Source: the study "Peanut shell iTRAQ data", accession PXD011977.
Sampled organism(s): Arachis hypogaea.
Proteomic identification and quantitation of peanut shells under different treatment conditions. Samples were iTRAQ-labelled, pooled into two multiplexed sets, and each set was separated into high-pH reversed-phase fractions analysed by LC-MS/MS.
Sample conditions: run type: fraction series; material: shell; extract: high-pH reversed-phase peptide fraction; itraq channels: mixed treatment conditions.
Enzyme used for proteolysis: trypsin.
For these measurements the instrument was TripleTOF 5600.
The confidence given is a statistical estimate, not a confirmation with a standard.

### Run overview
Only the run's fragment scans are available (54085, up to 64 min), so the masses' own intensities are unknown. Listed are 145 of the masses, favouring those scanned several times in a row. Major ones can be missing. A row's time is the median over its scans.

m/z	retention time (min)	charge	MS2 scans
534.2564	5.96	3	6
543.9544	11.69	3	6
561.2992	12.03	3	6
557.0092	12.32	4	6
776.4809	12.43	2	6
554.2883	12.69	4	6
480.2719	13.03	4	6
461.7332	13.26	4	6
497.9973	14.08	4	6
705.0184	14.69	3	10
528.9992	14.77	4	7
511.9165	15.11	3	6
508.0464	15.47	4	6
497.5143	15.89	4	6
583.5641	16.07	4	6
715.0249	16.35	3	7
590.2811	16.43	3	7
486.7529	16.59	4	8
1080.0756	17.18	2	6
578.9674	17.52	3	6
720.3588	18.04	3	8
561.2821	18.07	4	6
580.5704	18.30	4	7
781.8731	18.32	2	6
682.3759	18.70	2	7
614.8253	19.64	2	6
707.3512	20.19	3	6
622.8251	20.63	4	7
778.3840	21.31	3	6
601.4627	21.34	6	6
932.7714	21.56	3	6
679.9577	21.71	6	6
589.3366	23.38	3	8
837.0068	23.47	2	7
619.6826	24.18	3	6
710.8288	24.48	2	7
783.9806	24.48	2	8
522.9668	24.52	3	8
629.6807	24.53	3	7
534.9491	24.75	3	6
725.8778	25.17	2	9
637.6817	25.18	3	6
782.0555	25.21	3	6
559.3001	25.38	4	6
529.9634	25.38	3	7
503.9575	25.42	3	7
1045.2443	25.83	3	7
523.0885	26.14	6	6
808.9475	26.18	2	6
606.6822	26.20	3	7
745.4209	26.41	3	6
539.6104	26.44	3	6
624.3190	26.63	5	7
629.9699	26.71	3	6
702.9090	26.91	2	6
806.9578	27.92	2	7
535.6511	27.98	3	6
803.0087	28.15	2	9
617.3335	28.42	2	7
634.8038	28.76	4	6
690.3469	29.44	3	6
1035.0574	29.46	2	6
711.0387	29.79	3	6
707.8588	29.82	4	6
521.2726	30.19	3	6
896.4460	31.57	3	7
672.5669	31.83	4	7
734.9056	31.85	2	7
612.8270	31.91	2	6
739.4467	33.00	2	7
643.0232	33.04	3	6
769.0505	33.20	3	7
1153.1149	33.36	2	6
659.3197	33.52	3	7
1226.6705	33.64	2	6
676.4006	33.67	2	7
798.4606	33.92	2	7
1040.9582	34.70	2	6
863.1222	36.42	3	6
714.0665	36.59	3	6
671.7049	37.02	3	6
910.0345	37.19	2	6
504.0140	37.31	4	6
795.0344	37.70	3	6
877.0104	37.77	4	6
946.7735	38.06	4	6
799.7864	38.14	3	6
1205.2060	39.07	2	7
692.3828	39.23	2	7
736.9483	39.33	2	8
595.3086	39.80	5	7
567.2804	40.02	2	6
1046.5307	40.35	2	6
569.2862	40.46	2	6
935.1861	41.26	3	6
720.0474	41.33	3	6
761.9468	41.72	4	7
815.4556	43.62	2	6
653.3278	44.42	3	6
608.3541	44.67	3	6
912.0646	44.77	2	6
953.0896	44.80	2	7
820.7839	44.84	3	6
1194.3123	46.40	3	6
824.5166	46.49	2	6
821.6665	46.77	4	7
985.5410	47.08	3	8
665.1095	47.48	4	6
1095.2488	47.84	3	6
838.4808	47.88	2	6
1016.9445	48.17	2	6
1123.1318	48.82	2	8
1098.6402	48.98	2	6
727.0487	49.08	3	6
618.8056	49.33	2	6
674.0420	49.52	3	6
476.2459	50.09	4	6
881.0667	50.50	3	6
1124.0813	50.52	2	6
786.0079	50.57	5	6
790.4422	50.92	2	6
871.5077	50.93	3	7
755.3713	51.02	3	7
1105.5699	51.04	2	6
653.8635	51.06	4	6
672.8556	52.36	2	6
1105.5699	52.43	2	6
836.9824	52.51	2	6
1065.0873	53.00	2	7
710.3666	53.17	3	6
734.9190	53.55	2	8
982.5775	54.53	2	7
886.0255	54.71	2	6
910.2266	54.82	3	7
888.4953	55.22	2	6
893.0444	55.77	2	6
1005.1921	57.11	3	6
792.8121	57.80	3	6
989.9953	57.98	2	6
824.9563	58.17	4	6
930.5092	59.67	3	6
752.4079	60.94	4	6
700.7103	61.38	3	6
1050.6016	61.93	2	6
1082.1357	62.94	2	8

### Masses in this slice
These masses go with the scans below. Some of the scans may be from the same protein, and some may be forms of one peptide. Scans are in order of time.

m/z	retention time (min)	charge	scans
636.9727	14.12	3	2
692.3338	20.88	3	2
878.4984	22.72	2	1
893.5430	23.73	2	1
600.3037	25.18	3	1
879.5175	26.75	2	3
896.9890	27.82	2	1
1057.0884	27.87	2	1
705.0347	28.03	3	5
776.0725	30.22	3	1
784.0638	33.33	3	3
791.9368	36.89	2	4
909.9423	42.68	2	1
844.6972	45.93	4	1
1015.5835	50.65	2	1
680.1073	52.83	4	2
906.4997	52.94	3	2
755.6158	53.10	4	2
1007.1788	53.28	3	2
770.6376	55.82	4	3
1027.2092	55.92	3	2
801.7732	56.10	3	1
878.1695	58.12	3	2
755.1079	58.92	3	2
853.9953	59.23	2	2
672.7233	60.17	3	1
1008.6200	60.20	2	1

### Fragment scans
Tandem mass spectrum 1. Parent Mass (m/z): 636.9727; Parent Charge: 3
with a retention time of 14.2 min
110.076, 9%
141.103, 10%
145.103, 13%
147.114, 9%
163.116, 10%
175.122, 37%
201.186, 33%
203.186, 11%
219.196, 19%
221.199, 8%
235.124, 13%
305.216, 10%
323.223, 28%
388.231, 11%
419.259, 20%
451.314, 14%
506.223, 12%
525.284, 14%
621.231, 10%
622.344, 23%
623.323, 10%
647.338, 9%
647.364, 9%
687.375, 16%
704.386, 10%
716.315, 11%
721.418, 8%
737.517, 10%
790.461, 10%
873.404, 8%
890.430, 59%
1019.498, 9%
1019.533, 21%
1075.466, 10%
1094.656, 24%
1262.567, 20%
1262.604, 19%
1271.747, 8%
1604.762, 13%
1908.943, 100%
Suggested sequence: (itraq8)-NLDGISDIRDESDR
Probability correct: 0.90
Runners-up: none
Peak assignments: y7 at 890.430 | b7 at 1019.533 | b1 at 419.259 | y11 at 1262.604 | y4 at 506.223 | b4 at 704.386 | tag ion at 305.216 | y9-NH3 at 1075.466 | b3 at 647.364 | y7-NH3 at 873.404

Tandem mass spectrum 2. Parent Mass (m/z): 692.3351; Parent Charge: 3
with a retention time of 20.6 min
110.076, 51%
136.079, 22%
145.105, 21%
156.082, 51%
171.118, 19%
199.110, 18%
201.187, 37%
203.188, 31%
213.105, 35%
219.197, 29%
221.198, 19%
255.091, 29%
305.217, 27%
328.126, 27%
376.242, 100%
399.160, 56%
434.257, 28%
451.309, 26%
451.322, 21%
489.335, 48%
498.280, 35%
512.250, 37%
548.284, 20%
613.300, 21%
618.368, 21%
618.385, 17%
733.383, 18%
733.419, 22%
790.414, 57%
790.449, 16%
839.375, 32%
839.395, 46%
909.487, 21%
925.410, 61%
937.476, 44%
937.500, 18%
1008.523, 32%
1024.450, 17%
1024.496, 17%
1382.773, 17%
Suggested sequence: (itraq8)-ENFDDVLVPEDHVSR
Probability correct: 0.90
Runners-up: none
Peak assignments: b5 at 925.410 | y7 at 839.395 | y4 at 498.280 | b1 at 434.257 | y5 at 613.300 | b6 at 1024.496

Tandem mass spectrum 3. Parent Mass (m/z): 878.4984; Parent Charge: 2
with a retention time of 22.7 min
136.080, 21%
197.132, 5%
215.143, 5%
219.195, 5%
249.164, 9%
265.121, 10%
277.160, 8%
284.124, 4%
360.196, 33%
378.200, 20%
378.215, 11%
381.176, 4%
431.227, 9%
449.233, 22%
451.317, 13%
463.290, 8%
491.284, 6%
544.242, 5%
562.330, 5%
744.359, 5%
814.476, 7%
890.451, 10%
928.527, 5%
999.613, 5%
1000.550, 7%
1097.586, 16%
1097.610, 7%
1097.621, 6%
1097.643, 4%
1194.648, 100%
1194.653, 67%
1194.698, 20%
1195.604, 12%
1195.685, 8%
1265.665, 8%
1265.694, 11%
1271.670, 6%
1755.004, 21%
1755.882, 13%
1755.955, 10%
Suggested sequence: ITYIAPPGEYSLK(itraq8)
Probability correct: 0.99
Runners-up: none
Peak assignments: y8 at 1194.653 | b3-H2O at 360.196 | b3 at 378.200 | y1 at 451.317 | y9 at 1265.694 | a4 at 463.290 | y7 at 1097.610 | y6 at 1000.550 | b4 at 491.284 | b2 at 215.143 | b2-H2O at 197.132 | b5 at 562.330 | int(PGE) at 284.124 | int(PPGE) at 381.176

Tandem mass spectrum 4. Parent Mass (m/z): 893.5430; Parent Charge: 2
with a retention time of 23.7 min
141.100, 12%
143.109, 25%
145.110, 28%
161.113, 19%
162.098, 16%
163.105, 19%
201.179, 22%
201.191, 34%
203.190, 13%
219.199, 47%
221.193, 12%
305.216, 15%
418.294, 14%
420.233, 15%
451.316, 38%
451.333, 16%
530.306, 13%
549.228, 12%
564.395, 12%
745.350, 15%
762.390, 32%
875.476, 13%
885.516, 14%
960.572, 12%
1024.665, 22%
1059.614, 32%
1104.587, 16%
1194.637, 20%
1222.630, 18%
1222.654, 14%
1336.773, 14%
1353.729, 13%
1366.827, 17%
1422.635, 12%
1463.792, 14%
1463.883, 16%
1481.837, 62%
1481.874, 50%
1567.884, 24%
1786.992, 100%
Suggested sequence: (itraq8)-DRADLIAYLK(itraq8)
Probability correct: 0.99
Runners-up: none
Peak assignments: y1 at 451.316 | b7 at 1059.614 | b4 at 762.390 | y6 at 1024.665 | y9 at 1366.827 | b1 at 420.233 | b8 at 1222.654 | b5 at 875.476 | b7^2 at 530.306 | y2 at 564.395

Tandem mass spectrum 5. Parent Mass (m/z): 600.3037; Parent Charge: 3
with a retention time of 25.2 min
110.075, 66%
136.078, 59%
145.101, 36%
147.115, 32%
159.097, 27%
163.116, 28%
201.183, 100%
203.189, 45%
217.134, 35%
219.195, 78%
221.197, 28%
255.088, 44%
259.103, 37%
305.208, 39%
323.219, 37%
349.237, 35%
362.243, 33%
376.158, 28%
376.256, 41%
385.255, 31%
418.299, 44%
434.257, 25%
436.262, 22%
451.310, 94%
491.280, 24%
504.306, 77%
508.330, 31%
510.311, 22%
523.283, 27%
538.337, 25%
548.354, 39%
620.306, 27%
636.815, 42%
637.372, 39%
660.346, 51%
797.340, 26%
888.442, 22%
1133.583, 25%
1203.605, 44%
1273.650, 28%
Suggested sequence: (itraq8)-AQPFYGAPYDIPR
Probability correct: 0.90
Runners-up: none
Peak assignments: b2 at 504.306 | imm(Y) at 136.078 | b1 at 376.256 | y3 at 385.255 | y8 at 888.442

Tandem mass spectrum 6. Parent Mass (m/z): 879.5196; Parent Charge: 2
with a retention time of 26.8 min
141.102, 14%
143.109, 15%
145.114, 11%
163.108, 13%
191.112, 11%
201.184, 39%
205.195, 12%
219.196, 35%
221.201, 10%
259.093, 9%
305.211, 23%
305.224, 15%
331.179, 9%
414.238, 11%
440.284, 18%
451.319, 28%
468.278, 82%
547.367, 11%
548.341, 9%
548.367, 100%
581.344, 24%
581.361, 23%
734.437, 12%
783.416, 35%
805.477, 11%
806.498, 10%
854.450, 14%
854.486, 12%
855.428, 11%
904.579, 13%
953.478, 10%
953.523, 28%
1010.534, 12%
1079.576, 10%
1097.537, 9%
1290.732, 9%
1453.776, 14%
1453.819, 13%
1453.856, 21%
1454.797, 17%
Suggested sequence: (itraq8)-YISDAVGSLPK(itraq8)
Probability correct: 0.99
Runners-up: none
Peak assignments: y2 at 548.367 | b1 at 468.278 | b4 at 783.416 | y1 at 451.319 | b6 at 953.523 | b2 at 581.361 | tag ion at 305.211 | a1 at 440.284 | b5 at 854.450 | y6 at 904.579 | b7 at 1010.534 | b8-H2O at 1079.576 | y10 at 1290.732

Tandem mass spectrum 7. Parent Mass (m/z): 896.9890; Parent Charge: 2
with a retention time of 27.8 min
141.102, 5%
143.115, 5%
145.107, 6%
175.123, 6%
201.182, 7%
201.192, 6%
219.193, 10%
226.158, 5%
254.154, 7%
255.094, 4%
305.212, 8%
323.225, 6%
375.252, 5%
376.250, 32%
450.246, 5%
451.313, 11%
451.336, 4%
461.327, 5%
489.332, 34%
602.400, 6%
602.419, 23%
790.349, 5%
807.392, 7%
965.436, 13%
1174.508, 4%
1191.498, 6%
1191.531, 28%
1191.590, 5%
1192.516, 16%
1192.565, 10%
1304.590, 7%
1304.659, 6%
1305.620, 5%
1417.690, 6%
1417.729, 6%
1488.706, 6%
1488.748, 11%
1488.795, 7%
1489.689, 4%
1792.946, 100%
Suggested sequence: (itraq8)-ALLPEGTPMEFQR
Probability correct: 0.99
Runners-up: none
Peak assignments: prec at 1792.946 | b2 at 489.332 | b1 at 376.250 | y10 at 1191.531 | b3 at 602.419 | y8 at 965.436 | tag ion at 305.212 | y6 at 807.392 | y12 at 1417.729 | y6-NH3 at 790.349 | y3 at 450.246 | y10-NH3 at 1174.508

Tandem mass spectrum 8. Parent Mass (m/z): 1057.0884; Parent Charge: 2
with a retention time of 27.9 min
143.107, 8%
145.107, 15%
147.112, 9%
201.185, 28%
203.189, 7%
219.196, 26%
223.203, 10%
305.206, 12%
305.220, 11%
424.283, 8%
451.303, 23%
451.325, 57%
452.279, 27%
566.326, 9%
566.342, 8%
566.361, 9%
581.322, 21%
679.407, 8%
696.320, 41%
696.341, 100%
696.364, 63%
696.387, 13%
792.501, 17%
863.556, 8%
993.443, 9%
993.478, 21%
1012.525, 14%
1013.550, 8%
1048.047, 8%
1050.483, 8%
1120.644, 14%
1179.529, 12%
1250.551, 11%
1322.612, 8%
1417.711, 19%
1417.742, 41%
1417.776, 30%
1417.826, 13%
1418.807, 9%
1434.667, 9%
Suggested sequence: (itraq8)-FEDPAEGEAALIDK(itraq8)
Probability correct: 0.99
Runners-up: none
Peak assignments: b3 at 696.341 | y1 at 451.325 | y11 at 1417.776 | b1 at 452.279 | b6 at 993.478 | b2 at 581.322 | y4 at 792.501 | y8 at 1120.644 | b8 at 1179.529 | y2 at 566.342 | y5 at 863.556 | prec-H2O^2 at 1048.047 | b7 at 1050.483 | a1 at 424.283

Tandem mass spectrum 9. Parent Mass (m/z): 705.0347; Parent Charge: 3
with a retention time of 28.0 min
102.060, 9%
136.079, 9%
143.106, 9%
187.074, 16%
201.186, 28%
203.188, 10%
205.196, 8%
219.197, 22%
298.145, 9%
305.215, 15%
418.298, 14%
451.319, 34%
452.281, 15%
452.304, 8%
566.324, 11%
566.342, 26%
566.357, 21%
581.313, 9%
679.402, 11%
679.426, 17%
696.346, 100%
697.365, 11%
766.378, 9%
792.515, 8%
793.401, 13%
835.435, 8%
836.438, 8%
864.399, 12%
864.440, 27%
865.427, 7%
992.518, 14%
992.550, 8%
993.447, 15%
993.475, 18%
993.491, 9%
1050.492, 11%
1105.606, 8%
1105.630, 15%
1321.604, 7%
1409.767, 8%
The same neutral mass as scan 8, in a different charge state and at about the same time. The peaks in common include that scan's b1, b2, b3, b6, b7, y1, y2 and y4.
Suggested sequence: (itraq8)-FEDPAEGEAALIDK(itraq8)
Probability correct: 0.99
Runners-up: none
Peak assignments: b3 at 696.346 | y1 at 451.319 | b5 at 864.440 | y2 at 566.342 | b6 at 993.475 | y3 at 679.426 | b1 at 452.281 | b4 at 793.401 | b7 at 1050.492 | b2 at 581.313 | a5 at 836.438 | y4 at 792.515 | b10 at 1321.604

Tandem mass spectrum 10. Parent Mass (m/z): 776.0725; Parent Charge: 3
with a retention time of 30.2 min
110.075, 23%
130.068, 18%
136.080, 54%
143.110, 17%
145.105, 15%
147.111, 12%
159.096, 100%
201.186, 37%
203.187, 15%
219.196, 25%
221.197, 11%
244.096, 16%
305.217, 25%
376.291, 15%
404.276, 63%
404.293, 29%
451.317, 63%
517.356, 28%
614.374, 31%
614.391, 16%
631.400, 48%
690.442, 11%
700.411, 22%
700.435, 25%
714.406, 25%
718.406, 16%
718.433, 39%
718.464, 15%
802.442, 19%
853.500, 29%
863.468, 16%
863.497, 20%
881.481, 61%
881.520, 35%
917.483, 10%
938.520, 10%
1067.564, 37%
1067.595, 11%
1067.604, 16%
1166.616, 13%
Suggested sequence: (itraq8)-VLNSYWVNEDSTYK(itraq8)
Probability correct: 0.99
Runners-up: none
Peak assignments: b1 at 404.276 | y1 at 451.317 | b5 at 881.481 | b3 at 631.400 | b4 at 718.433 | y2 at 614.374 | a5 at 853.500 | b2 at 517.356 | b4-H2O at 700.435 | b5-H2O at 863.497 | y4 at 802.442 | a1 at 376.291 | a4 at 690.442 | b6 at 1067.595 | y5 at 917.483

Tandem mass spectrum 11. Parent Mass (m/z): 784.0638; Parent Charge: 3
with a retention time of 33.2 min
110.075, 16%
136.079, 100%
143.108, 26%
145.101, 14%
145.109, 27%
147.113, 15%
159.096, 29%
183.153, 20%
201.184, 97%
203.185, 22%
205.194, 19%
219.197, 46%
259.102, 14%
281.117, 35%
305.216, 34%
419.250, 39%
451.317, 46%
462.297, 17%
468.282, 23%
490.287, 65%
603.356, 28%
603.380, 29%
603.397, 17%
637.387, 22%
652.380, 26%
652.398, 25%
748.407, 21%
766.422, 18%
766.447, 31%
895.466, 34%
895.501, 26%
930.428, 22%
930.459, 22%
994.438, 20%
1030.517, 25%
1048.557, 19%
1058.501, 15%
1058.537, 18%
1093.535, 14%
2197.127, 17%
Suggested sequence: (itraq8)-NAIYEYFDTNYSNK(itraq8)
Probability correct: 0.99
Runners-up: none
Peak assignments: b2 at 490.287 | y1 at 451.317 | b1 at 419.250 | b5 at 895.466 | b4 at 766.447 | b3 at 603.380 | y3 at 652.398 | b6 at 1058.537 | a2 at 462.297

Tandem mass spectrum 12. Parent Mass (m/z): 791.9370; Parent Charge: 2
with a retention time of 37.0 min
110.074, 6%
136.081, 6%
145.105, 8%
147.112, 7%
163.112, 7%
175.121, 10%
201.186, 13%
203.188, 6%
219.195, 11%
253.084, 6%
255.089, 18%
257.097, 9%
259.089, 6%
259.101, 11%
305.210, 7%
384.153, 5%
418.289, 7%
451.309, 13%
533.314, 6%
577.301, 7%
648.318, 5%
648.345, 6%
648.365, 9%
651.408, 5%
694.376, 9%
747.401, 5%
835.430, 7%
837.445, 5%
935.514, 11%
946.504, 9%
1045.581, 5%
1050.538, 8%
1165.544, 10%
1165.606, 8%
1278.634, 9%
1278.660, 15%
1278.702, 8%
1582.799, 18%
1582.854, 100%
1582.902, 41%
Suggested sequence: (itraq8)-LDDVAAGVYSLR
Probability correct: 0.99
Runners-up: none
Peak assignments: prec at 1582.854 | y9 at 935.514 | y1 at 175.121 | y6 at 694.376 | b7 at 946.504 | y10 at 1050.538 | b1 at 418.289 | tag ion at 305.210 | b3 at 648.345 | b2 at 533.314 | b8 at 1045.581 | y7-H2O at 747.401

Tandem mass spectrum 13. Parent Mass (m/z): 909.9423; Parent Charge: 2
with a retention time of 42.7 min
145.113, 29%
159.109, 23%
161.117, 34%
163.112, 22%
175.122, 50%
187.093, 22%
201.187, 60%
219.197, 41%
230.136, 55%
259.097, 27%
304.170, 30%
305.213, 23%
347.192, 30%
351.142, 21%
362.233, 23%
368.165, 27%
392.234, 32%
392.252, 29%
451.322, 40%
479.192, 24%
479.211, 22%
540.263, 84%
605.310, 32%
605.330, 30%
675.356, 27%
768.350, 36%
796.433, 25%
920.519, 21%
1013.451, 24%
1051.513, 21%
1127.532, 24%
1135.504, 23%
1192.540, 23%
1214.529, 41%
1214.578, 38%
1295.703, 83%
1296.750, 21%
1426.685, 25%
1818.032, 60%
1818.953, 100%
Suggested sequence: (itraq8)-GGADSPFDLDSMFR
Probability correct: 0.90
Runners-up: none
Peak assignments: y4 at 540.263 | y10 at 1214.529 | b4 at 605.310 | y9 at 1127.532 | y8-NH3 at 1013.451 | b1 at 362.233 | tag ion at 305.213 | b8 at 1051.513

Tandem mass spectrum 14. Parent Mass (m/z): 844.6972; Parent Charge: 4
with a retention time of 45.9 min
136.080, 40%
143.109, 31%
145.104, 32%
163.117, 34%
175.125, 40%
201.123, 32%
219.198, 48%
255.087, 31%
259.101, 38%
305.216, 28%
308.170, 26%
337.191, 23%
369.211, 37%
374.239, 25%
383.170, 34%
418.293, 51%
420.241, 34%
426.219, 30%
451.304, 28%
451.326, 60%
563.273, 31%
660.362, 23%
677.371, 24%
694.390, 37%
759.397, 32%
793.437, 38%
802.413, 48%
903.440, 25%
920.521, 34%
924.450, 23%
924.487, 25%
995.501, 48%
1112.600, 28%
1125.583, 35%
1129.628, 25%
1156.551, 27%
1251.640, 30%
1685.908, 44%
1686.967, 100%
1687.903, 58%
Suggested sequence: (itraq8)-SVGSTGMAAGQFLDLEGGPNAVGFIQDK(itraq8) via the M+1 peak
Probability correct: 0.45
Runners-up: (itraq8)-SVGSTGMAAGQFLDLEGGPN(deam)AVGFIQDK(itraq8), probability 0.10
The 1 Da shift has two readings: isotope or deamidation.
Peak assignments (top candidate): y1 at 451.326 | b8 at 995.501 | b6 at 793.437 | y3 at 694.390 | b11 at 1251.640 | tag ion at 305.216 | b7 at 924.487 | y3-NH3 at 677.371

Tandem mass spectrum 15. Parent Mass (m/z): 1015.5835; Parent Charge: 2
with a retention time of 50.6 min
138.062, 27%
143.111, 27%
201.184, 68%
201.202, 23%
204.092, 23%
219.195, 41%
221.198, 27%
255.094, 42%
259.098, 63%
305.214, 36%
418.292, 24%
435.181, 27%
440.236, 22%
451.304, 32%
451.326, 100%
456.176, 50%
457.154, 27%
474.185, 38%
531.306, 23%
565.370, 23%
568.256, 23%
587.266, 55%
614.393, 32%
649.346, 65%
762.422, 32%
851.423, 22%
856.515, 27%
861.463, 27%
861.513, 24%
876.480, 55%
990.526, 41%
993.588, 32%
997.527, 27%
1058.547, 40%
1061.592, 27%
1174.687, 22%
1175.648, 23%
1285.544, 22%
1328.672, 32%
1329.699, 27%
Suggested sequence: (itraq8)-GSAELVEAILEYK(itraq8)
Probability correct: 0.99
Runners-up: none
Peak assignments: y1 at 451.326 | b4 at 649.346 | b7 at 990.526 | tag ion at 305.214 | y2 at 614.393 | b5 at 762.422 | b8 at 1061.592 | y4 at 856.515 | b6 at 861.513 | b9 at 1174.687

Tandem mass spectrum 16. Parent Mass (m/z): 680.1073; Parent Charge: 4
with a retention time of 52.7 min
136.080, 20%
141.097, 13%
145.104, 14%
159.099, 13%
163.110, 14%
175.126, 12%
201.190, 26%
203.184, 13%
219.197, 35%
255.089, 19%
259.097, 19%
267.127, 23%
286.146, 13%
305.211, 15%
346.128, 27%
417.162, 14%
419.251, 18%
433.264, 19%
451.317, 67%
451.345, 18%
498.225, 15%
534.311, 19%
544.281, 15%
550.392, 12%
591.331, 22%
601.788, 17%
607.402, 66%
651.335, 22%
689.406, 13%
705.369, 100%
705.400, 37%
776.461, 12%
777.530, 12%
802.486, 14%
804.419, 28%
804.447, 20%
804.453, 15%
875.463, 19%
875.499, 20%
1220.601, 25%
Suggested sequence: (itraq8)-GATGNVATEDVVYMLDGIGVK(itraq8)
Probability correct: 0.90
Runners-up: none
Peak assignments: y1 at 451.317 | y3 at 607.402 | b10 at 1220.601 | b4 at 591.331 | b7 at 875.499 | b2 at 433.264 | b3 at 534.311 | tag ion at 305.211 | b6 at 804.453 | int(ATED) at 417.162 | y2 at 550.392

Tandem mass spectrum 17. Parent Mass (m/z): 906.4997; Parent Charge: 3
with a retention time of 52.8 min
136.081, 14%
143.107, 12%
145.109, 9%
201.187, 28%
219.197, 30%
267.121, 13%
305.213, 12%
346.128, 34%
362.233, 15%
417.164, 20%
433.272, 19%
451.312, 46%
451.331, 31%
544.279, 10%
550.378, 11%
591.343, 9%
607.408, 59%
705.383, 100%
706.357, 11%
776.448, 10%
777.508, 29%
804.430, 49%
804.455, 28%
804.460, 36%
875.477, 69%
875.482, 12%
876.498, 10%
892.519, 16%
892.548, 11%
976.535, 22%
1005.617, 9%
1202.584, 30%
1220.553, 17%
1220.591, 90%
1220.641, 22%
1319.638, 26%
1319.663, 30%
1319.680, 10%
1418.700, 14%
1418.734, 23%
Same neutral mass as scan 16, in a different charge state and at about the same time. Shared peaks include scan 16's b2, b4, b6, b7, b10, y1, y2 and y3.
Suggested sequence: (itraq8)-GATGNVATEDVVYMLDGIGVK(itraq8)
Probability correct: 0.99
Runners-up: none
Peak assignments: b5 at 705.383 | b10 at 1220.591 | y3 at 607.408 | y1 at 451.312 | b10-H2O at 1202.584 | y5 at 777.508 | b6 at 804.455 | b12 at 1418.734 | b8 at 976.535 | b2 at 433.272 | b1 at 362.233 | tag ion at 305.213 | b7 at 875.482 | y2 at 550.378 | y6 at 892.548 | b11 at 1319.680 | y7 at 1005.617 | b4 at 591.343

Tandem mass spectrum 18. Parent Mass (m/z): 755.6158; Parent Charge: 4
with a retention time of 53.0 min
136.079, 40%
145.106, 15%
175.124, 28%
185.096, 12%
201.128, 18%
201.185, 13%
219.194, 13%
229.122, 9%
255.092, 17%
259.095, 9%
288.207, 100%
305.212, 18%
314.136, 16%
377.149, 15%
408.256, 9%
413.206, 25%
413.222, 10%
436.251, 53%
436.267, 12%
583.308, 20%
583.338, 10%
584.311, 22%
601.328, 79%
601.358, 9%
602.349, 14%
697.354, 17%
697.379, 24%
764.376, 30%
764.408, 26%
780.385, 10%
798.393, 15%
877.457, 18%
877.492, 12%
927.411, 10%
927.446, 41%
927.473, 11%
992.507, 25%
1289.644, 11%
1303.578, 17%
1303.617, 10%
Suggested sequence: (itraq8)-MFNTEFNDIAENPSLDLYPTDLR
Probability correct: 0.90
Runners-up: none
Peak assignments: y2 at 288.207 | y5 at 601.328 | b1 at 436.251 | b5 at 927.446 | y6 at 764.408 | y8 at 992.507 | y5-NH3 at 584.311 | tag ion at 305.212 | b8 at 1303.578 | b3 at 697.354 | int(PTD) at 314.136 | y7 at 877.492 | a1 at 408.256

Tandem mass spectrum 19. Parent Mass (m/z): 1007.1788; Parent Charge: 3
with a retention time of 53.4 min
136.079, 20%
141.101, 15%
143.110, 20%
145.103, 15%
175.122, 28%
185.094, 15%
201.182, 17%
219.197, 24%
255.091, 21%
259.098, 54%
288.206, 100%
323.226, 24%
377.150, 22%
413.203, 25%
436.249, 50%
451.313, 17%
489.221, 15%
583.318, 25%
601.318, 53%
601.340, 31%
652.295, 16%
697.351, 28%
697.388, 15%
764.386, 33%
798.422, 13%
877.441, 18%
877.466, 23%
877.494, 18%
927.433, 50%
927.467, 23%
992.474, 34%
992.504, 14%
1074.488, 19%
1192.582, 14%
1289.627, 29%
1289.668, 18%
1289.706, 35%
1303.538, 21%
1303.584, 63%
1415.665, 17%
The same neutral mass as scan 18, at another charge and at about the same time. The peaks in common include that scan's b1, b3, b5, b8, y2, y5 and y8.
Suggested sequence: (itraq8)-MFNTEFNDIAENPSLDLYPTDLR
Probability correct: 0.99
Runners-up: none
Peak assignments: y2 at 288.206 | b8 at 1303.584 | b1 at 436.249 | y6 at 764.386 | y5 at 601.340 | y1 at 175.122 | b3 at 697.351 | b2 at 583.318 | int(PSLD) at 413.203 | y7 at 877.466 | b5 at 927.467 | y11 at 1289.668 | y8 at 992.504 | b4 at 798.422

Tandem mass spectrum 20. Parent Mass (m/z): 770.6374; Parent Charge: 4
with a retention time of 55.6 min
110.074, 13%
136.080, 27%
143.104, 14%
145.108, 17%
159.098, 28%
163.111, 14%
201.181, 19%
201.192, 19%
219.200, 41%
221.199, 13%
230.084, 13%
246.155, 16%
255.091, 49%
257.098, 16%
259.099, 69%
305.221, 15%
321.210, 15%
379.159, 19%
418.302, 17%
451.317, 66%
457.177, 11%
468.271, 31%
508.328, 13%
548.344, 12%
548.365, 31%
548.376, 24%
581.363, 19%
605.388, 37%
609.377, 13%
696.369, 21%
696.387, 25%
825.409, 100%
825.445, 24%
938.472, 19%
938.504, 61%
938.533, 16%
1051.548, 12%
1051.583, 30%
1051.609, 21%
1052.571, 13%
Suggested sequence: (itraq8)-YLDELILYDNMWDDGNSLGPK(itraq8)
Probability correct: 0.90
Runners-up: none
Peak assignments: y1 at 451.317 | b5 at 938.504 | y3 at 605.388 | b1 at 468.271 | b3 at 696.387 | b4 at 825.445 | y2 at 548.376 | b6 at 1051.609 | b2 at 581.363

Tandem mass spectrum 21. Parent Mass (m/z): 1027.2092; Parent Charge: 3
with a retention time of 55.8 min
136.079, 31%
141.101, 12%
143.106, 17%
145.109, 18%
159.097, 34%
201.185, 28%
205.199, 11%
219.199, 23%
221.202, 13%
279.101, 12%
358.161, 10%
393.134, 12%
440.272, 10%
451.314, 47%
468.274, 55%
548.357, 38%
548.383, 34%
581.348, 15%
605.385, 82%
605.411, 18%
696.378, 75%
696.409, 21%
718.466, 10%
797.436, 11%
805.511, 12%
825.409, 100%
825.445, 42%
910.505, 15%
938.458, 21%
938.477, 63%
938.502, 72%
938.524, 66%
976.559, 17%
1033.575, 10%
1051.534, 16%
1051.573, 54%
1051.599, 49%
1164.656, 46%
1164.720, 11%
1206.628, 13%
Same neutral mass as scan 20, in a different charge state and at about the same time. Recurring here: that scan's b1, b3, b4, b5, b6, y1 and y3.
Suggested sequence: (itraq8)-YLDELILYDNMWDDGNSLGPK(itraq8)
Probability correct: 0.99
Runners-up: none
Peak assignments: y3 at 605.385 | b3 at 696.378 | b5 at 938.524 | b1 at 468.274 | b6 at 1051.599 | y1 at 451.314 | b7 at 1164.656 | b4 at 825.445 | y2 at 548.357 | y7 at 976.559 | b2 at 581.348 | y9 at 1206.628 | y5 at 805.511 | a4 at 797.436 | a1 at 440.272 | int(LDE) at 358.161 | b6-H2O at 1033.575 | y4 at 718.466

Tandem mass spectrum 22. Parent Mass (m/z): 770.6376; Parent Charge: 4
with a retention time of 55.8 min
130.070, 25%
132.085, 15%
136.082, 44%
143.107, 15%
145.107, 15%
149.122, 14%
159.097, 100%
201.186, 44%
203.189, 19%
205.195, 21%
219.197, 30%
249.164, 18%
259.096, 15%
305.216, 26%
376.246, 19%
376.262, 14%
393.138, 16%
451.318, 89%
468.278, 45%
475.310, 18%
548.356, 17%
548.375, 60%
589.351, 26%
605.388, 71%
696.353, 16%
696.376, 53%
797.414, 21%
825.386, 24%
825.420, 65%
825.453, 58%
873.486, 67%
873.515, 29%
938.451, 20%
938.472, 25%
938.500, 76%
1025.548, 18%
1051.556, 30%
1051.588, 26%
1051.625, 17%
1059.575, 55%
Same precursor as scan 20 and at about the same time. Recurring here: that scan's b1, b3, b5, b6, y1, y2 and y3.
Suggested sequence: (itraq8)-YLDELILYDNMWDDGNSLGPK(itraq8)
Probability correct: 0.90
Runners-up: none
Peak assignments: y1 at 451.318 | b5 at 938.500 | y3 at 605.388 | b4 at 825.420 | y2 at 548.375 | b3 at 696.376 | b1 at 468.278 | b6 at 1051.588 | int(YDN) at 393.138

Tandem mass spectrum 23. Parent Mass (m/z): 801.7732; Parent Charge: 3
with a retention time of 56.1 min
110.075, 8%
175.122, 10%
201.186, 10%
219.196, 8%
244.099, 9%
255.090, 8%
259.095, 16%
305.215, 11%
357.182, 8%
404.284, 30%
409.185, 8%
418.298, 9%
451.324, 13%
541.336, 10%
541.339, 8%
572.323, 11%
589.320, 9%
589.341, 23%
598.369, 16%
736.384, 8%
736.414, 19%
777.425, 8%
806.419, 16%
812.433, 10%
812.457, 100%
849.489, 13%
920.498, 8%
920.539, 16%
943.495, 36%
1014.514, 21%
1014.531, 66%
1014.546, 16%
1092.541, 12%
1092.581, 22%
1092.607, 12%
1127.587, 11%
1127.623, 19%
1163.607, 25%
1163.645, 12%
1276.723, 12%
Suggested sequence: (itraq8)-VHGVDMAILAGDALFPLGFR
Probability correct: 0.99
Runners-up: none
Peak assignments: b5 at 812.457 | b7 at 1014.531 | b6 at 943.495 | b1 at 404.284 | y11 at 1163.607 | y5 at 589.341 | y10 at 1092.581 | b8 at 1127.623 | y6 at 736.414 | y8 at 920.539 | b3 at 598.369 | y7 at 849.489 | y12 at 1276.723 | y5-NH3 at 572.323 | tag ion at 305.215 | y1 at 175.122 | int(HGVD) at 409.185 | b2 at 541.339

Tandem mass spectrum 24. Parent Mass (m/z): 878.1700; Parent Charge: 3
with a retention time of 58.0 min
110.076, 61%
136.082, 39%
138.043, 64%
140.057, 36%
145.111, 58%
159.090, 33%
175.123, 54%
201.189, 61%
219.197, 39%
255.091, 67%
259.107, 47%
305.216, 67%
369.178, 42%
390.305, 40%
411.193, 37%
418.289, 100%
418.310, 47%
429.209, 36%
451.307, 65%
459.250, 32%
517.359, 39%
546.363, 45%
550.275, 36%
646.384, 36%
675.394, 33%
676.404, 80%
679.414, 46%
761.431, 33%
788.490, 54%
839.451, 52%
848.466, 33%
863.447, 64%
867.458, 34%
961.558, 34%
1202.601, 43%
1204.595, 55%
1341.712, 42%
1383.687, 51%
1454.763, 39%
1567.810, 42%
Suggested sequence: (itraq8)-LIN(deam)DSLQDHLLLLYLSSITR
Probability correct: 0.85
Runners-up: none
Peak assignments: b1 at 418.289 | y6 at 676.404 | y7 at 839.451 | b9 at 1341.712 | a1 at 390.305 | b10 at 1454.763 | b6 at 961.558 | b4 at 761.431 | b5 at 848.466 | y4-NH3 at 459.250

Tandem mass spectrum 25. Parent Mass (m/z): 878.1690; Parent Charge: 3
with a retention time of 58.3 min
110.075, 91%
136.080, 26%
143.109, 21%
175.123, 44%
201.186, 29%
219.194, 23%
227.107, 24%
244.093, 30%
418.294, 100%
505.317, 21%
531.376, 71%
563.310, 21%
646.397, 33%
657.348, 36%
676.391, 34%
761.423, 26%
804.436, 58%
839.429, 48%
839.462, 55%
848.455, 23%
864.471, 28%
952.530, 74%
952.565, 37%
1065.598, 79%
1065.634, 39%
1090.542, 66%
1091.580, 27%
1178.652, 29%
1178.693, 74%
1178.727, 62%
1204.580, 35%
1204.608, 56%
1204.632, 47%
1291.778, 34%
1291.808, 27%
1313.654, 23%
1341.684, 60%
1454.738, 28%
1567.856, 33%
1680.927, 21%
Same precursor as scan 24 and at about the same time. Recurring here: that scan's b1, b4, b5, b9, y6 and y7.
Suggested sequence: (itraq8)-LIN(deam)DSLQDHLLLLYLSSITR
Probability correct: 0.99
Runners-up: none
Peak assignments: b1 at 418.294 | y8 at 952.530 | b2 at 531.376 | y10 at 1178.727 | b9 at 1341.684 | y7 at 839.462 | b8 at 1204.632 | y9 at 1065.634 | y6 at 676.391 | b11 at 1567.856 | b3 at 646.397 | int(QD) at 244.093 | y11 at 1291.808 | b4 at 761.423 | b5 at 848.455 | y5 at 563.310 | b12 at 1680.927

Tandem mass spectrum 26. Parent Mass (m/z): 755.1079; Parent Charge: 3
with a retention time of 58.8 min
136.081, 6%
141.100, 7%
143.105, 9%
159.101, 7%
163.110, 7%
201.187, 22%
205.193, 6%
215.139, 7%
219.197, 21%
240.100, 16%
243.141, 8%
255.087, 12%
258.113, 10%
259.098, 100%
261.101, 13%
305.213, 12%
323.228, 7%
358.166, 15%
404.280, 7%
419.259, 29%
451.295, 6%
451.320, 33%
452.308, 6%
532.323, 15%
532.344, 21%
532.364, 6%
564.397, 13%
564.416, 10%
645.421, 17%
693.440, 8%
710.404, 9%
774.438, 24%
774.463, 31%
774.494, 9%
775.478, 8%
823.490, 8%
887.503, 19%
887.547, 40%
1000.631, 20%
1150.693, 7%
Suggested sequence: (itraq8)-NILELIEQEAIELK(itraq8)
Probability correct: 0.99
Runners-up: none
Peak assignments: b5 at 887.547 | y1 at 451.320 | b4 at 774.463 | b1 at 419.259 | b2 at 532.344 | b6 at 1000.631 | b3 at 645.421 | y2 at 564.397 | tag ion at 305.213 | y3 at 693.440

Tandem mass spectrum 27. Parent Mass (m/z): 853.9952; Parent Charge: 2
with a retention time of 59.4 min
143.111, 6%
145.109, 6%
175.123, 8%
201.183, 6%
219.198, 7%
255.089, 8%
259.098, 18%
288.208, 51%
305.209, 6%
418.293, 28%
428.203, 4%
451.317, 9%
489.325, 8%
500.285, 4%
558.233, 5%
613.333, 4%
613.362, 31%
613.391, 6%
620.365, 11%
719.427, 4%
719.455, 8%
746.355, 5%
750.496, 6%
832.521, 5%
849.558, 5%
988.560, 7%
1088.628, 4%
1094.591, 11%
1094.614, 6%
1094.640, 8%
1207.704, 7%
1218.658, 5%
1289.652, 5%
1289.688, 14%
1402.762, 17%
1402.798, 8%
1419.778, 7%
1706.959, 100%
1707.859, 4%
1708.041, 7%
Suggested sequence: (itraq8)-LAMVLFDIPDIR
Probability correct: 0.99
Runners-up: none
Peak assignments: y2 at 288.208 | y5 at 613.362 | b1 at 418.293 | y11 at 1289.688 | b3 at 620.365 | b4 at 719.455 | b2 at 489.325 | b8 at 1207.704 | b10 at 1419.778 | y8 at 988.560 | b7 at 1094.614 | tag ion at 305.209 | b5 at 832.521 | y10 at 1218.658 | y4 at 500.285

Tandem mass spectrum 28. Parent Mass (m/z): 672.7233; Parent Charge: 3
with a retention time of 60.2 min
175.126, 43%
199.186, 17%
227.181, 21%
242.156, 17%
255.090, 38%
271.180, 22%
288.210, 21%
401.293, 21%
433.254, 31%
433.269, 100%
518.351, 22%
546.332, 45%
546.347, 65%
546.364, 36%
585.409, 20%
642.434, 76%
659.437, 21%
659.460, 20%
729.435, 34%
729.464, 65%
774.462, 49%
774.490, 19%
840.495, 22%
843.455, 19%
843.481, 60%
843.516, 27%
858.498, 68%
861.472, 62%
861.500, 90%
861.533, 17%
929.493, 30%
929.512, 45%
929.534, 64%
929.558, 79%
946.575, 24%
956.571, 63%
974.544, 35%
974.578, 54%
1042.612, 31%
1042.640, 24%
Suggested sequence: (itraq8)-QLLDSLLAESGALLLR
Probability correct: 0.99
Runners-up: none
Peak assignments: b1 at 433.269 | b5 at 861.500 | y6 at 642.434 | y8 at 858.498 | y7 at 729.464 | b2 at 546.347 | y9 at 929.534 | b6-H2O at 956.571 | b5-H2O at 843.481 | b6 at 974.578 | b4 at 774.462 | y10 at 1042.612 | y8-H2O at 840.495 | a2 at 518.351 | y2-NH3 at 271.180 | y3 at 401.293 | b3 at 659.437 | y5 at 585.409

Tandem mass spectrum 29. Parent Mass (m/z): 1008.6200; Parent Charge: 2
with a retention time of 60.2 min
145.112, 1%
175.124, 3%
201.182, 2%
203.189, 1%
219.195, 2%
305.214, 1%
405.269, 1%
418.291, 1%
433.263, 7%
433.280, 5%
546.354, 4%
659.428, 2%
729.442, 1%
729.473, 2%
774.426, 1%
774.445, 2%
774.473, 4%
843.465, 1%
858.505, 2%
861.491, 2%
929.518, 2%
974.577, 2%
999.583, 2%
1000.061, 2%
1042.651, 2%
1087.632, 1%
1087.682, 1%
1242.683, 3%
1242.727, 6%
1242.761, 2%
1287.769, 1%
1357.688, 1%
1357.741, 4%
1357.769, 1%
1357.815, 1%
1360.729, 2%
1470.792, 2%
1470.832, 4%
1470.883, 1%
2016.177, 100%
Same neutral mass as scan 28, at another charge and at about the same time. Shared peaks include scan 28's b1, b2, b3, b4, b5, b6, y7 and y8.
Suggested sequence: (itraq8)-QLLDSLLAESGALLLR
Probability correct: 0.99
Runners-up: none
Peak assignments: b1 at 433.263 | y12 at 1242.727 | b4 at 774.473 | b10-NH3 at 1357.741 | y14 at 1470.832 | b2 at 546.354 | y8 at 858.505 | prec-H2O^2 at 999.583 | b5 at 861.491 | b3 at 659.428 | b6 at 974.577 | y7 at 729.473 | b7 at 1087.682 | tag ion at 305.214 | a1 at 405.269 | y13 at 1357.769 | b9 at 1287.769

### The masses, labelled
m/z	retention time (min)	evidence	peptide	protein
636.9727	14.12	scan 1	(itraq8)-NLDGISDIRDESDR	DNA gyrase subunit A, chloroplastic/mitochondrial (A0A445B1K5)
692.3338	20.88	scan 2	(itraq8)-ENFDDVLVPEDHVSR	phenylalanine--tRNA ligase (A0A444ZLT3)
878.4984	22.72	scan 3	ITYIAPPGEYSLK(itraq8)	V-type proton ATPase catalytic subunit A (A0A445DLJ6)
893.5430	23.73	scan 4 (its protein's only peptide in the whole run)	(itraq8)-DRADLIAYLK(itraq8)	Cytochrome c domain-containing protein (A0A445DCF4) (rests on one peptide)
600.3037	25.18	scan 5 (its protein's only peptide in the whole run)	(itraq8)-AQPFYGAPYDIPR	RING-type E3 ubiquitin transferase (A0A445DFW6) (rests on one peptide)
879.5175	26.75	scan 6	(itraq8)-YISDAVGSLPK(itraq8)	Eukaryotic translation initiation factor 3 subunit F (A0A444X2Q0)
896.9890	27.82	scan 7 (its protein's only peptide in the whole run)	(itraq8)-ALLPEGTPMEFQR	Vps53 N-terminal domain-containing protein (A0A444YQ82) (rests on one peptide)
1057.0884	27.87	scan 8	(itraq8)-FEDPAEGEAALIDK(itraq8)	V-type proton ATPase catalytic subunit A (A0A445DLJ6)
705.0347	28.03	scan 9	(itraq8)-FEDPAEGEAALIDK(itraq8)	V-type proton ATPase catalytic subunit A (A0A445DLJ6)
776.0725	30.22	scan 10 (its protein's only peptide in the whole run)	(itraq8)-VLNSYWVNEDSTYK(itraq8)	Ribosomal protein L15 (A0A444Z8Q2) (rests on one peptide)
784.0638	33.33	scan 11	(itraq8)-NAIYEYFDTNYSNK(itraq8)	phenylalanine--tRNA ligase (A0A444ZLT3)
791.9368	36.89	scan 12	(itraq8)-LDDVAAGVYSLR	Cyclase family protein (A0A445BEY7)
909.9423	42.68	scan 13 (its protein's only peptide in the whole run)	(itraq8)-GGADSPFDLDSMFR	J domain-containing protein (A0A445DSV9) (rests on one peptide)
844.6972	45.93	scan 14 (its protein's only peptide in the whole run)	(itraq8)-SVGSTGMAAGQFLDLEGGPNAVGFIQDK(itraq8) via the M+1 peak (only a guess)	Uncharacterized protein (A0A444ZST8), if the peptide is right (rests on one peptide)
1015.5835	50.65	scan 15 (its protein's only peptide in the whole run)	(itraq8)-GSAELVEAILEYK(itraq8)	RING-type E3 ubiquitin transferase (A0A445B1C0) (rests on one peptide)
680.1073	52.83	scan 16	(itraq8)-GATGNVATEDVVYMLDGIGVK(itraq8)	hydroxymethylglutaryl-CoA lyase (A0A445DBS4)
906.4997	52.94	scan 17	(itraq8)-GATGNVATEDVVYMLDGIGVK(itraq8)	hydroxymethylglutaryl-CoA lyase (A0A445DBS4)
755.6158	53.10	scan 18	(itraq8)-MFNTEFNDIAENPSLDLYPTDLR	GST C-terminal domain-containing protein (A0A444ZJ26)
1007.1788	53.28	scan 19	(itraq8)-MFNTEFNDIAENPSLDLYPTDLR	GST C-terminal domain-containing protein (A0A444ZJ26)
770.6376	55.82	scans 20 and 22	(itraq8)-YLDELILYDNMWDDGNSLGPK(itraq8)	Proteasome subunit beta (A0A445CNU0)
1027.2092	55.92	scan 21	(itraq8)-YLDELILYDNMWDDGNSLGPK(itraq8)	Proteasome subunit beta (A0A445CNU0)
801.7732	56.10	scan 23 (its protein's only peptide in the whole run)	(itraq8)-VHGVDMAILAGDALFPLGFR	Uncharacterized protein (A0A444ZST8) (rests on one peptide)
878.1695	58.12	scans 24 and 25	(itraq8)-LIN(deam)DSLQDHLLLLYLSSITR	Eukaryotic translation initiation factor 3 subunit F (A0A444X2Q0)
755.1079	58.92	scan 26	(itraq8)-NILELIEQEAIELK(itraq8)	DNA gyrase subunit A, chloroplastic/mitochondrial (A0A445B1K5)
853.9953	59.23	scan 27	(itraq8)-LAMVLFDIPDIR	phenylalanine--tRNA ligase (A0A444ZLT3)
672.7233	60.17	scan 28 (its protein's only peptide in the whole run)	(itraq8)-QLLDSLLAESGALLLR	TauD/TfdA-like domain-containing protein (A0A445CFH8) (rests on one peptide)
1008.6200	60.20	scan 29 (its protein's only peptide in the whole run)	(itraq8)-QLLDSLLAESGALLLR	TauD/TfdA-like domain-containing protein (A0A445CFH8) (rests on one peptide)

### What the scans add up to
- Scans 1 and 26: 2 peptides of DNA gyrase subunit A, chloroplastic/mitochondrial (Ahy_A10g047099, A0A445B1K5). These scans cover residues 380-393 and 558-571 of its 945 residues.
- Scans 2, 11 and 27: 3 peptides of phenylalanine--tRNA ligase (Ahy_A04g018428, A0A444ZLT3). These scans cover residues 107-120, 135-149 and 306-317 of its 433 residues.
- Scans 3, 8 and 9: 2 peptides of V-type proton ATPase catalytic subunit A (Ahy_A04g021649, A0A445DLJ6). These scans cover residues 262-274 and 674-687 of its 707 residues.
- Scans 6, 24 and 25: 2 peptides of Eukaryotic translation initiation factor 3 subunit F (Ahy_A10g049714, A0A444X2Q0). These scans cover residues 234-244 and 253-272 of its 288 residues.